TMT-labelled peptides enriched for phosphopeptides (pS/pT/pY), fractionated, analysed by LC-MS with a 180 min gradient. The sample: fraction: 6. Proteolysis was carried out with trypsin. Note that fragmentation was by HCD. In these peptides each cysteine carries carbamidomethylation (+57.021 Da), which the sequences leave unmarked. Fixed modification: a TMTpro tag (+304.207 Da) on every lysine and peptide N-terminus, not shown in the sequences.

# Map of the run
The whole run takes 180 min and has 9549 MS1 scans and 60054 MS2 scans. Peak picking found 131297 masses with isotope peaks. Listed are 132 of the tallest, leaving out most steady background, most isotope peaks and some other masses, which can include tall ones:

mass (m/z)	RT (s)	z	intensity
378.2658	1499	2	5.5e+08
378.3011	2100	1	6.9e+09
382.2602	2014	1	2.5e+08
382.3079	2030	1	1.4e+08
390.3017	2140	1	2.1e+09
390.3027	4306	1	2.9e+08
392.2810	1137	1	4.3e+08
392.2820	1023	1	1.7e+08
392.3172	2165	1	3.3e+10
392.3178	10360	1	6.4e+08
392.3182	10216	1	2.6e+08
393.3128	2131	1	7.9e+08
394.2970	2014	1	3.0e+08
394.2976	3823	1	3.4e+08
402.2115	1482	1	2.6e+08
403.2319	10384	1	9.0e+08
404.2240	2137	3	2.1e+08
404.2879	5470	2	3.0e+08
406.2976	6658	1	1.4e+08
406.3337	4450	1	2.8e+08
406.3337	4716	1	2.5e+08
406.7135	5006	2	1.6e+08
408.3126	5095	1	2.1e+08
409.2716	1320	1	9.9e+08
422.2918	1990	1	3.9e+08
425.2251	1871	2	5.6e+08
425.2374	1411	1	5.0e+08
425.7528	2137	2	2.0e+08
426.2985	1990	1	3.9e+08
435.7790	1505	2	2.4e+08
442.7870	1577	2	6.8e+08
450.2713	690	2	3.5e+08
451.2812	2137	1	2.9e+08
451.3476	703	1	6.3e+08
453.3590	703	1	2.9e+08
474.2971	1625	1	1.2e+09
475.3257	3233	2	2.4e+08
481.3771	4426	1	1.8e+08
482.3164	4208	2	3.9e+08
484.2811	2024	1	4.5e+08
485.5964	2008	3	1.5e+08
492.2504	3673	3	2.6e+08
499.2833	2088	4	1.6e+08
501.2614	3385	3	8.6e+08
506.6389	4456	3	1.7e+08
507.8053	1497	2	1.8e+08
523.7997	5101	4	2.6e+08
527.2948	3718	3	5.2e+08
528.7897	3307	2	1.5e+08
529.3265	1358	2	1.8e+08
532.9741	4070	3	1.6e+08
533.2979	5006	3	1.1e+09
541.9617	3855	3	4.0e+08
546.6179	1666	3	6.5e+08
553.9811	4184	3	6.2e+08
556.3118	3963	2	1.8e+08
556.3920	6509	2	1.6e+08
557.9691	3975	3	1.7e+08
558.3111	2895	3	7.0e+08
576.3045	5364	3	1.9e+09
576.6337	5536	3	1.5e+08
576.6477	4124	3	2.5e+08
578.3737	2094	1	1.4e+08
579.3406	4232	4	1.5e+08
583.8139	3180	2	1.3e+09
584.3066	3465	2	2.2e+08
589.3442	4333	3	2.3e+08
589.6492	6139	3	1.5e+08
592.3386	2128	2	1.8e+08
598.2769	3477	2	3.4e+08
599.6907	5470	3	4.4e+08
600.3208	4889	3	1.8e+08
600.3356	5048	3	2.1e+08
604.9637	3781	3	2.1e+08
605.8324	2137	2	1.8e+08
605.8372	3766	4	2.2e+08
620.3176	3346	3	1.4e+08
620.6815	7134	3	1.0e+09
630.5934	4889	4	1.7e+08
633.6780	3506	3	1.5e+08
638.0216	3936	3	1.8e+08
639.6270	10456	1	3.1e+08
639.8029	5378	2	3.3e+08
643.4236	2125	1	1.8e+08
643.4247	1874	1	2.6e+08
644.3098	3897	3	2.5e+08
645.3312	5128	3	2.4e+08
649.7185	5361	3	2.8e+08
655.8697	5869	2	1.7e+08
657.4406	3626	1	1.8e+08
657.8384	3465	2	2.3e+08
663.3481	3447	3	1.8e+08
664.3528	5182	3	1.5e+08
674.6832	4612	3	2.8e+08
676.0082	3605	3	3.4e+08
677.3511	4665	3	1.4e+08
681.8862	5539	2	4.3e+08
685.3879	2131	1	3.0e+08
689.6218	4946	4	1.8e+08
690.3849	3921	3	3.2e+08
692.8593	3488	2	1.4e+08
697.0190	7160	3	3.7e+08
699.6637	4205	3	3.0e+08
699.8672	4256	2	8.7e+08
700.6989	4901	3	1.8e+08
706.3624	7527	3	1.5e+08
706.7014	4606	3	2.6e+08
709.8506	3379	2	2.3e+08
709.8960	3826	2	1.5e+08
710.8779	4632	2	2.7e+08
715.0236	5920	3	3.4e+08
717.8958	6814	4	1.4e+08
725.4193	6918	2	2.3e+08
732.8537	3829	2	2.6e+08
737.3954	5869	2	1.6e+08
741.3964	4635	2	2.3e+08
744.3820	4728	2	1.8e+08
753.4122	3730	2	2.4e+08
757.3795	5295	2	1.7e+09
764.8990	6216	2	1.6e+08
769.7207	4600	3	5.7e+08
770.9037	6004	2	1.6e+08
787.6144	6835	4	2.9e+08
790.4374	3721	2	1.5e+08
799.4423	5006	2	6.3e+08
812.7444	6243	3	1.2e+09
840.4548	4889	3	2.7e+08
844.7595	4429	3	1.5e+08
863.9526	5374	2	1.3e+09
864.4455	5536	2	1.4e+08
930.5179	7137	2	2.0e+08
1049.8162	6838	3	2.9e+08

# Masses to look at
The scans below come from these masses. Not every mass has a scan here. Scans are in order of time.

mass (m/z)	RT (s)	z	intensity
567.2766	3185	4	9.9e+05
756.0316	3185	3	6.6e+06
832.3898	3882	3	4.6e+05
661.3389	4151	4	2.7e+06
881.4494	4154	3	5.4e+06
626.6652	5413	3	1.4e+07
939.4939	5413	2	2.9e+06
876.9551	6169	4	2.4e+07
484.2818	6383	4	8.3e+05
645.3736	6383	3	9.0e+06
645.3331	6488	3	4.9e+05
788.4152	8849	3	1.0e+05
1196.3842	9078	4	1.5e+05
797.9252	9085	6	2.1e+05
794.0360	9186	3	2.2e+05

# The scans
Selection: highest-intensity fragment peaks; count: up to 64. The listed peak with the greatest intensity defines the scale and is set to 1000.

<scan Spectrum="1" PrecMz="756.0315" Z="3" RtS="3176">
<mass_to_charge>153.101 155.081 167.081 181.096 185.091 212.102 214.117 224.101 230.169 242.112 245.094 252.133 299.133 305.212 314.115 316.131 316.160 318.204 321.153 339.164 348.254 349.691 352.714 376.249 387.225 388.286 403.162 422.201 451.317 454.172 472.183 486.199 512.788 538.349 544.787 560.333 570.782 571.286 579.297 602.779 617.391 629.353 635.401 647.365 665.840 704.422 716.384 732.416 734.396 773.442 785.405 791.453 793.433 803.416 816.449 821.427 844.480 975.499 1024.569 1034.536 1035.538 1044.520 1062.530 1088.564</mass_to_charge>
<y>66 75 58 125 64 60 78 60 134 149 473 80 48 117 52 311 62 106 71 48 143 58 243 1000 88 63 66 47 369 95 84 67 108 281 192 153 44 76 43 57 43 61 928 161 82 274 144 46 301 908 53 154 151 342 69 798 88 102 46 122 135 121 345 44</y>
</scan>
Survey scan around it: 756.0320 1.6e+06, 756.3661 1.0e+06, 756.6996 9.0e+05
Suggested sequence: APSSSSPGSPM(+15.99)ASS(+79.97)PSK - 0.98
Marked peaks:
mz,ion
376.249,b1
635.401,y3
821.427,b6
245.094,PM(+15.99) internal
451.317,y1
1062.530,b9
803.416,b6-H2O
316.131,PM(+15.99)A internal
734.396,b5
538.349,y2
704.422,y4-H3PO4
352.714,y4-H3PO4^2+
647.365,b4
791.453,y5-H3PO4
560.333,b3
793.433,a6
242.112,SPG internal
716.384,b5-H2O
348.254,a1
1035.538,a9 isotope
1034.536,a9
1044.520,b9-H2O
305.212,whole tag
318.204,y3^2+
975.499,b8
155.081,PG internal
486.199,PGSPM(+15.99) internal
403.162,SPM(+15.99)A internal
185.091,PS internal
629.353,b4-H2O
224.101,SPG-H2O internal
167.081,PS-H2O internal
602.779,y8^2+
339.164,PGSP internal
570.782,y8-CH4SO^2+
617.391,y3-H2O

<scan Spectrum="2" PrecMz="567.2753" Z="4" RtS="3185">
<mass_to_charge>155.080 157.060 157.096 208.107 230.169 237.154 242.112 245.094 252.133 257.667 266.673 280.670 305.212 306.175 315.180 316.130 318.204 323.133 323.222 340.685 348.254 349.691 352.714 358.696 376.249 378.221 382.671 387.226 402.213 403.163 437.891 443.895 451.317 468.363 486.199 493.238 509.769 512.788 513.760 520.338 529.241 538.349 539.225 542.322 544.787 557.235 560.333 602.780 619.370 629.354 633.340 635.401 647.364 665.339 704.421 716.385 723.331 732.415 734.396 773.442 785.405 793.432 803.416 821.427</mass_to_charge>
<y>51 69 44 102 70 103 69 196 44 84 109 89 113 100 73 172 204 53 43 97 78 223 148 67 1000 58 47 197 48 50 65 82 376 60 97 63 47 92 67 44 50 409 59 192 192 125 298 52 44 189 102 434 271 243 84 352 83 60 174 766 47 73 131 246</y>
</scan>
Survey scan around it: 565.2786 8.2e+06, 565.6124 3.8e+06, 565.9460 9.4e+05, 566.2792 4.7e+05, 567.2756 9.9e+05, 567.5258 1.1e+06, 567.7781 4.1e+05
The same neutral mass as scan 1, in a different charge state and at about the same time. Shared peaks include scan 1's b4, b5, b6, y1, y2, y3, y3^2+ and y8^2+.
Suggested sequence: APSSSSPGSPM(+15.99)ASS(+79.97)PSK - 0.95
Marked peaks:
mz,ion
376.249,b1
635.401,y3
538.349,y2
451.317,y1
716.385,b5-H2O
560.333,b3
647.364,b4
821.427,b6
318.204,y3^2+
245.094,PM(+15.99) internal
542.322,b3-H2O
629.354,b4-H2O
734.396,b5
316.130,PM(+15.99)A internal
352.714,y4-H3PO4^2+
803.416,b6-H2O
557.235,PGSPM(+15.99)A internal
305.212,whole tag
486.199,PGSPM(+15.99) internal
704.421,y4-H3PO4
723.331,y11^2+
348.254,a1
793.432,a6
242.112,SPG internal
602.780,y8^2+
155.080,PG internal
403.163,SPM(+15.99)A internal
619.370,a4
520.338,y2-H2O

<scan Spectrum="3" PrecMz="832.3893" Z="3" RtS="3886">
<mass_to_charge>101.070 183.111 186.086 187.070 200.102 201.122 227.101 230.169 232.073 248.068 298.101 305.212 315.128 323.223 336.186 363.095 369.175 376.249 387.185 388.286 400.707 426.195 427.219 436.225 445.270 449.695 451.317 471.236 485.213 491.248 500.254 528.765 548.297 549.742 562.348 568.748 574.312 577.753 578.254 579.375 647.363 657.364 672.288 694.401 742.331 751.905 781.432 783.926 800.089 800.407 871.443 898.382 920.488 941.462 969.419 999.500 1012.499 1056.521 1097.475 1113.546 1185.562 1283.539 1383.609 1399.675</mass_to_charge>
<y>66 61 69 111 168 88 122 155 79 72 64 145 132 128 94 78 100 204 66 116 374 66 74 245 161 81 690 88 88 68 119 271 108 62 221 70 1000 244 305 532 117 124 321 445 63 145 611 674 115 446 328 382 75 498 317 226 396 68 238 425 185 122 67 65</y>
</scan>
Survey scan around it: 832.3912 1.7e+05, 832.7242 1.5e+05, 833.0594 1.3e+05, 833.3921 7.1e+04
Suggested sequence: AS(+79.97)EPEAQGEVTACSDQK - 0.98
Marked peaks:
mz,ion
574.312,b3-H3PO4
451.317,y1
781.432,y4
579.375,y2
941.462,y5
800.407,b5-H3PO4
694.401,y3
1113.546,y7
1012.499,y6
898.382,b5
871.443,b6-H3PO4
672.288,b3
969.419,b6
1097.475,b7
999.500,b7-H3PO4
562.348,y2-NH3
376.249,b1
1185.562,b9-H3PO4
200.102,AQ internal
445.270,b2-H3PO4
305.212,whole tag
315.128,QGE internal
1283.539,b9
227.101,EP internal
187.070,GE internal
201.122,VT internal
471.236,y5^2+
232.073,AC internal
363.095,CSD internal
248.068,CS internal
186.086,QG internal
1056.521,b8-H3PO4
426.195,PEAQ internal
101.070,immonium Q
387.185,GEVT internal
183.111,VT-H2O internal

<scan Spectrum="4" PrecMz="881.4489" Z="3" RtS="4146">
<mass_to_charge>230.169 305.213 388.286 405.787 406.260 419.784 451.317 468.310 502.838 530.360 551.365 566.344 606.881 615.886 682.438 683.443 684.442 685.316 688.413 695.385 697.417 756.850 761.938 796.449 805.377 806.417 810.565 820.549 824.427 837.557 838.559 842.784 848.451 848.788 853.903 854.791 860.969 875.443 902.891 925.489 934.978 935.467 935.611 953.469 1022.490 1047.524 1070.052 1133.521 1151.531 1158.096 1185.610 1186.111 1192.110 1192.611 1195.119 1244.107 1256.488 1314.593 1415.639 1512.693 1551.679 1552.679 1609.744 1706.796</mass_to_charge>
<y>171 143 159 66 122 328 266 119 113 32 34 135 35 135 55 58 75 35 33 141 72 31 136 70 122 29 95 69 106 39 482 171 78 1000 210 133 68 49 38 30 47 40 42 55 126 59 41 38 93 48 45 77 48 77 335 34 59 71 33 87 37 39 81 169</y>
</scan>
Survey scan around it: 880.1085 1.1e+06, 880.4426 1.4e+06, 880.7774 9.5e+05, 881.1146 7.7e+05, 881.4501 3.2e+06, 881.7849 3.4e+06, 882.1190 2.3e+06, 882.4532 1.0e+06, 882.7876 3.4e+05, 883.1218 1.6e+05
Suggested sequence: TKPPPTYES(+79.97)EEEDK - 0.99
Marked peaks:
mz,ion
848.788,prec-H3PO4^3+
838.559,b2
419.784,b2^2+
451.317,y1
853.903,y12-H3PO4^2+
1706.796,y12-H3PO4
305.213,whole tag
695.385,y3
761.938,b8^2+
615.886,b6^2+
566.344,y2
1022.490,y6-H3PO4
406.260,b1
805.377,y11-H3PO4^2+
468.310,b3^2+
824.427,y4
810.565,a2
1151.531,y7-H3PO4
1512.693,y10-H3PO4
1609.744,y11-H3PO4
697.417,b7^2+
1314.593,y8-H3PO4
796.449,b9-H3PO4^2+
820.549,b2-H2O
860.969,b10-H3PO4^2+
1047.524,b13-H3PO4^2+
953.469,y5
875.443,prec-H2O^3+
935.611,b3
1070.052,y13-H3PO4^2+
935.467,y5-H2O
902.891,y12^2+
685.316,PPPTYE internal
606.881,b6-H2O^2+
1415.639,y9-H3PO4
688.413,b7-H2O^2+
530.360,KP internal
756.850,y10-H3PO4^2+
925.489,b11-H3PO4^2+
806.417,y4-H2O

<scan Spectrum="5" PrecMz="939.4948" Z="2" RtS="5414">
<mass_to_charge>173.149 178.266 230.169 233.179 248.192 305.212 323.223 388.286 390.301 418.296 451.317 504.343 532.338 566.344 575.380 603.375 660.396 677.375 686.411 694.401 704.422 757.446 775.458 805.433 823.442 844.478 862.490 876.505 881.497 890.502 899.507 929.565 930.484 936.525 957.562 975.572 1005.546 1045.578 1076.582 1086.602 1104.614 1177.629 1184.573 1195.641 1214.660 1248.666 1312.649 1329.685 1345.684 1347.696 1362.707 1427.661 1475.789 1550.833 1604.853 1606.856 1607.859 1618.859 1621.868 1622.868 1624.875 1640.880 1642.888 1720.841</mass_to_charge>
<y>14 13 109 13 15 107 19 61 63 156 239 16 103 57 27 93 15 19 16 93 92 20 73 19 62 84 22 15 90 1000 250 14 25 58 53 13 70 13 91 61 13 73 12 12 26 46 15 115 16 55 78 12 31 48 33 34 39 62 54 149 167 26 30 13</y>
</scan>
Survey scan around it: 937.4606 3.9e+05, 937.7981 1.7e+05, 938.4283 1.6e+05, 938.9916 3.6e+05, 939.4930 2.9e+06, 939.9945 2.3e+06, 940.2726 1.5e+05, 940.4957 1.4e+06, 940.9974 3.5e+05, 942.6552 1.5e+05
Suggested sequence: LNATAS(+79.97)LEQDK - 0.99
Marked peaks:
mz,ion
890.502,prec-H3PO4^2+
451.317,y1
418.296,b1
1329.685,b10-H3PO4
305.212,whole tag
532.338,b2
694.401,y3
603.375,b3
704.422,b4
1076.582,y7-H3PO4
844.478,b6-H3PO4
1362.707,y10-H3PO4
775.458,b5
1177.629,y8-H3PO4
1005.546,y6-H3PO4
390.301,a1
823.442,y4
1086.602,b8-H3PO4
936.525,y5
566.344,y2
957.562,b7-H3PO4
1248.666,y9-H3PO4
575.380,a3
1214.660,b9-H3PO4
930.484,prec-H2O^2+
757.446,b5-H2O
677.375,y3-NH3
805.433,y4-H2O
504.343,a2
686.411,b4-H2O
1312.649,b9
1184.573,b8
1427.661,b10

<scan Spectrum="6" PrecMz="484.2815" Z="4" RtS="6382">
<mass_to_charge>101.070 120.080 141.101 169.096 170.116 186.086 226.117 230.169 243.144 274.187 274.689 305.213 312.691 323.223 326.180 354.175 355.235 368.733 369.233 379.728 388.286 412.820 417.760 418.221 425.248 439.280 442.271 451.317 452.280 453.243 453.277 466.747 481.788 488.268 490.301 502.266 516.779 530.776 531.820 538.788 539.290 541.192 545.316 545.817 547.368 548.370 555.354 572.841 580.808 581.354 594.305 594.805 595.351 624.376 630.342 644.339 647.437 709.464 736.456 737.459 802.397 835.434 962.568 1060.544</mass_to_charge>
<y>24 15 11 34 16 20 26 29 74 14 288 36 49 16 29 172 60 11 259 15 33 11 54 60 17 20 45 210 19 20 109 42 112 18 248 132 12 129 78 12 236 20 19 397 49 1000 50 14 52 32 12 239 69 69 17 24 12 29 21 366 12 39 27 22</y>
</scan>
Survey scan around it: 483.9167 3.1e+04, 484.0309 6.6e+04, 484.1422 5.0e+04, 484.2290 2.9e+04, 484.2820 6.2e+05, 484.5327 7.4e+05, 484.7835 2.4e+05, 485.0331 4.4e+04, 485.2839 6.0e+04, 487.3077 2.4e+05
Suggested sequence: HLS(+79.97)LPAGQVVPK - 0.99
Marked peaks:
mz,ion
548.370,y2
545.817,b8-H3PO4^2+
737.459,b4-H3PO4
274.689,y2^2+
369.233,b4-H3PO4^2+
594.805,b8^2+
451.317,y1
354.175,PAGQ internal
502.266,b6^2+
530.776,b7^2+
481.788,b7-H3PO4^2+
453.277,b6-H3PO4^2+
595.351,b9-H3PO4^2+
624.376,b3-H3PO4
418.221,b4^2+
417.760,b5-H3PO4^2+
555.354,b2
312.691,b3-H3PO4^2+
442.271,b1
466.747,b5^2+
835.434,b4
305.213,whole tag
169.096,PA internal
962.568,b7-H3PO4
226.117,PAG internal
101.070,immonium Q
644.339,b9^2+
1060.544,b7
186.086,GQ internal
453.243,PAGQV internal
647.437,y3
141.101,PA-CO internal

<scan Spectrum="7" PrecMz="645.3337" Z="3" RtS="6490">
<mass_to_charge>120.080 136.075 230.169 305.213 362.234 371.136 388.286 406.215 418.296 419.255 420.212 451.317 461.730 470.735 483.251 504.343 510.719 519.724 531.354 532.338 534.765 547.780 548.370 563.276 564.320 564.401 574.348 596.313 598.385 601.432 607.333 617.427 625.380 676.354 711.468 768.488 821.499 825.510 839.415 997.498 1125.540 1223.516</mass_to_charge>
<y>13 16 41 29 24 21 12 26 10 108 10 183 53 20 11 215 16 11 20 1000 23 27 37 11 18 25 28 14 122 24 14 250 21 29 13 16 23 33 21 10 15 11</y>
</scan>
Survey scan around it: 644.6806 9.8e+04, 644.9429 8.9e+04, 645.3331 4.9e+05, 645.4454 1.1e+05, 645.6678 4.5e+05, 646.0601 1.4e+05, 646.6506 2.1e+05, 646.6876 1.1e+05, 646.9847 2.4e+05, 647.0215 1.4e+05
Suggested sequence: TSNS(+79.97)YTAGGLFK - 0.95
Marked peaks:
mz,ion
451.317,y1
598.385,y2
825.510,y5
305.213,whole tag
676.354,b4-H3PO4
839.415,b5-H3PO4
768.488,y4
136.075,immonium Y
1125.540,b9-H3PO4
607.333,b3
120.080,immonium F
711.468,y3
1223.516,b9

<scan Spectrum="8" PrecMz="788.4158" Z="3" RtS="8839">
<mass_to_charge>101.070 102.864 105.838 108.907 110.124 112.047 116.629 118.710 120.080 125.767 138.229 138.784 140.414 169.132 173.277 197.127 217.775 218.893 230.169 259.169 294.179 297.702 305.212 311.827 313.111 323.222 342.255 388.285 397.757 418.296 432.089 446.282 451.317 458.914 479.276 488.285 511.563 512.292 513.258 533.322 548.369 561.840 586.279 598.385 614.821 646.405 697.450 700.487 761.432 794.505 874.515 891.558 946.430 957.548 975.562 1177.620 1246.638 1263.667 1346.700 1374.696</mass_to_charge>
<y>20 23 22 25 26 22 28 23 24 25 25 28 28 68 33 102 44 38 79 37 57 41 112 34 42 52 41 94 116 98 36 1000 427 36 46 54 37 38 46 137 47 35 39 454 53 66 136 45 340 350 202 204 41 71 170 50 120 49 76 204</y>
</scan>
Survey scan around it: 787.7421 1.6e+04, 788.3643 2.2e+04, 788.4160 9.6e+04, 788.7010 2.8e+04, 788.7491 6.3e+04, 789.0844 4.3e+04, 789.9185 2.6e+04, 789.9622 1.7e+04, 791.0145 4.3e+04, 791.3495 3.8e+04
Suggested sequence: LDLDLTSDS(+79.97)QPPVFK - 0.95
Marked peaks:
mz,ion
446.282,y5^2+
598.385,y2
451.317,y1
794.505,y4
761.432,b4
1374.696,b10-H3PO4
891.558,y5
874.515,b5
975.562,b6
533.322,b2
697.450,y3
1246.638,b9-H3PO4
397.757,y4^2+
305.212,whole tag
197.127,PV internal
418.296,b1
957.548,b6-H2O
169.132,PV-CO internal
646.405,b3
294.179,PPV internal
1177.620,b8
120.080,immonium F
101.070,immonium Q

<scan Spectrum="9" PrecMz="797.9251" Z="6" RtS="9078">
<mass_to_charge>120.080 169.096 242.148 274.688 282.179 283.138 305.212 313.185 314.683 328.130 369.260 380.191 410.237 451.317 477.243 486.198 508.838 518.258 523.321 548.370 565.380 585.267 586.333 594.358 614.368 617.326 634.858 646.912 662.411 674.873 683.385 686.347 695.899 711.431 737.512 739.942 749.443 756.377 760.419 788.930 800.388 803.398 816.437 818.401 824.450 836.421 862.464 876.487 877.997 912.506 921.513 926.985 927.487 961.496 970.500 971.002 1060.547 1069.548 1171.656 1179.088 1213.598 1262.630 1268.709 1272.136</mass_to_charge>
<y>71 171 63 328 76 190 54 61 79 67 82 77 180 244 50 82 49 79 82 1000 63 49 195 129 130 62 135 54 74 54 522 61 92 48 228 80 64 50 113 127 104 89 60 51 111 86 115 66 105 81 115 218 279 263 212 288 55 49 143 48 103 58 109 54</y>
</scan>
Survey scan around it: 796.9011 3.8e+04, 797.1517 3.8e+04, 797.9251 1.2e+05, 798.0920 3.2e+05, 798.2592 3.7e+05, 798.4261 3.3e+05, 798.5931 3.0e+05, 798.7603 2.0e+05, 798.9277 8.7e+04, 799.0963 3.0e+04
Suggested sequence: KPS(+79.97)LLYEGFESPTM(+15.99)ASVPALQLAPANPPPPEVSNPK - 0.95
Marked peaks:
mz,ion
548.370,y2
683.385,y10^2+
274.688,y2^2+
971.002,b11^2+ isotope
927.487,b10^2+ isotope
961.496,b11-H2O^2+
451.317,y1
737.512,b1
926.985,b10^2+
970.500,b11^2+
586.333,y8^2+
283.138,PAN internal
410.237,PALQ internal
169.096,PA internal
1171.656,y8
634.858,y9^2+
614.368,b5^2+
594.358,PALQLA internal
788.930,b8^2+
862.464,b9^2+
921.513,b11-H3PO4^2+
760.419,b7^2+
824.450,y13^2+
1268.709,y9
877.997,b10-H3PO4^2+
1213.598,b16-NH3^2+
695.899,b6^2+
369.260,b1^2+
523.321,PALQL internal
739.942,b8-H3PO4^2+
518.258,PPPPE internal
380.191,PANP internal
282.179,PAL internal
662.411,y3
120.080,immonium F
749.443,y4
242.148,LQ internal
565.380,b5-H3PO4^2+
617.326,PPPPEV internal
313.185,ALQ internal
1262.630,b17-H2O^2+
1060.547,b13-H2O^2+
305.212,whole tag
674.873,y10-NH3^2+
646.912,b6-H3PO4^2+
477.243,PANPP internal
1069.548,b13^2+
508.838,b4-H3PO4^2+
711.431,b7-H3PO4^2+

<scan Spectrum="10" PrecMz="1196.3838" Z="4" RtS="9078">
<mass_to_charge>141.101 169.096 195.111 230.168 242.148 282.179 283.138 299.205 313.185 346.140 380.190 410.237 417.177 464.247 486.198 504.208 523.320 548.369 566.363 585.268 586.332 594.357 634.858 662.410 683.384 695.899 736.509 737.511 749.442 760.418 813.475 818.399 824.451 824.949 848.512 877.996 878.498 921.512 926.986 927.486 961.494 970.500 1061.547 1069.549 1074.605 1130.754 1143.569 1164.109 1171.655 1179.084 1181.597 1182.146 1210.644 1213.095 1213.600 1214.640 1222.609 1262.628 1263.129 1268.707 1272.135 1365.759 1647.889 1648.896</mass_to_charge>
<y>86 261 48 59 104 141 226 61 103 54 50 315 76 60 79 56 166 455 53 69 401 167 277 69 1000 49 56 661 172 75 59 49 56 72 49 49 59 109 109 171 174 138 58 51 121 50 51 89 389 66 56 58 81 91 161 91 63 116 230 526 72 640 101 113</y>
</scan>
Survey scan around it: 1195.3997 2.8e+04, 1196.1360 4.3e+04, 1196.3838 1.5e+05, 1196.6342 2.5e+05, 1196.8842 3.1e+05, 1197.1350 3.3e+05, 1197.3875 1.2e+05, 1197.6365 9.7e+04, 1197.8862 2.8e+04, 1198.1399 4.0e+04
The same neutral mass as scan 9, in a different charge state and at about the same time. Recurring here: scan 9's y3, y4, y8, y8^2+, y9, y9^2+, y10^2+ and y13^2+.
Suggested sequence: KPS(+79.97)LLYEGFESPTM(+15.99)ASVPALQLAPANPPPPEVSNPK - 0.80
Marked peaks:
mz,ion
683.384,y10^2+
737.511,b1
1365.759,y10
1268.707,y9
548.369,y2
586.332,y8^2+
1171.655,y8
410.237,PALQ internal
634.858,y9^2+
169.096,PA internal
1263.129,b17-NH3^2+
283.138,PAN internal
961.494,b11-H2O^2+
749.442,y4
927.486,b10^2+ isotope
594.357,PALQLA internal
523.320,PALQL internal
1213.600,b16-H2O^2+ isotope
282.179,PAL internal
970.500,b11^2+
1074.605,y7
1262.628,b17-H2O^2+
1648.896,y13 isotope
926.986,b10^2+
921.512,b11-H3PO4^2+
242.148,LQ internal
313.185,ALQ internal
1647.889,y13
1213.095,b16-H2O^2+
141.101,PA-CO internal
417.177,PTM(+15.99)A internal
760.418,b7^2+
824.949,y13^2+ isotope
662.410,y3
813.475,b9-H3PO4^2+
878.498,b10-H3PO4^2+ isotope
504.208,PTM(+15.99)AS internal
824.451,y13^2+
346.140,PTM(+15.99) internal
1069.549,b13^2+
380.190,PANP internal
877.996,b10-H3PO4^2+
848.512,y5
695.899,b6^2+
195.111,PP internal

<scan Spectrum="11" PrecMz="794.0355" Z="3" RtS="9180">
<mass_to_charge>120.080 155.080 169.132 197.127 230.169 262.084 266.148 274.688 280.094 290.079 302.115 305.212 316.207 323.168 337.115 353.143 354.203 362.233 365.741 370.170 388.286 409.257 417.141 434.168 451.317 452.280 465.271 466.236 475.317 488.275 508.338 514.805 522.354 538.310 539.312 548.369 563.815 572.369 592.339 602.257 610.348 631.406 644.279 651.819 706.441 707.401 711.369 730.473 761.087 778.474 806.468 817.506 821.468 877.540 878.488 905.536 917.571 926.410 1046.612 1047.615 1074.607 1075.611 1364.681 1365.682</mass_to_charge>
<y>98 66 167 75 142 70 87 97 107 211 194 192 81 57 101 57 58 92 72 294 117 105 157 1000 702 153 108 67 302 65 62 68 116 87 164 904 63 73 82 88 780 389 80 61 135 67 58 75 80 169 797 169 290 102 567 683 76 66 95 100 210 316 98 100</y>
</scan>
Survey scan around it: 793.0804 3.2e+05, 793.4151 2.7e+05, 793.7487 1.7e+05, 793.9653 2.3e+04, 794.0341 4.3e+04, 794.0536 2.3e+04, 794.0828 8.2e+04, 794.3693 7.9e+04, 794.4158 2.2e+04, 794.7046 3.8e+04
Suggested sequence: FSAPVVPSS(+79.97)FNFGGPAPGM(+15.99)N - 0.50 or FSAPVVPS(+79.97)SFNFGGPAPGM(+15.99)N - 0.50
Marked peaks (first sequence):
mz,ion
434.168,y4
806.468,b5
610.348,b3
905.536,b6
370.170,y4-CH4SO
302.115,PGM(+15.99) internal
305.212,whole tag
778.474,a5
539.312,b2
417.141,y4-NH3
452.280,b1
280.094,y2
877.540,a6
337.115,y3
120.080,immonium F
602.257,y6
266.148,PAP internal
592.339,b3-H2O
262.084,y2-H2O
707.401,b4
323.168,GPAP internal

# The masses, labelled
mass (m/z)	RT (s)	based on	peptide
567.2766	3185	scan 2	APSSSSPGSPM(+15.99)ASS(+79.97)PSK
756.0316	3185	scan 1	APSSSSPGSPM(+15.99)ASS(+79.97)PSK
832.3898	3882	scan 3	AS(+79.97)EPEAQGEVTACSDQK
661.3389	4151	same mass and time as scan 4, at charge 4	TKPPPTYES(+79.97)EEEDK
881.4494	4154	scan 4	TKPPPTYES(+79.97)EEEDK
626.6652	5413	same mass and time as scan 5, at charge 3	LNATAS(+79.97)LEQDK
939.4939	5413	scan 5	LNATAS(+79.97)LEQDK
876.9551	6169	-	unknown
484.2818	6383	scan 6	HLS(+79.97)LPAGQVVPK
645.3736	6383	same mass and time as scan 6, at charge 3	HLS(+79.97)LPAGQVVPK
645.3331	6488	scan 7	TSNS(+79.97)YTAGGLFK
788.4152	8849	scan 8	LDLDLTSDS(+79.97)QPPVFK
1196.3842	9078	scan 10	KPS(+79.97)LLYEGFESPTM(+15.99)ASVPALQLAPANPPPPEVSNPK (uncertain)
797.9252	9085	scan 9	KPS(+79.97)LLYEGFESPTM(+15.99)ASVPALQLAPANPPPPEVSNPK
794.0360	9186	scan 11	FSAPVVPSS(+79.97)FNFGGPAPGM(+15.99)N (site uncertain)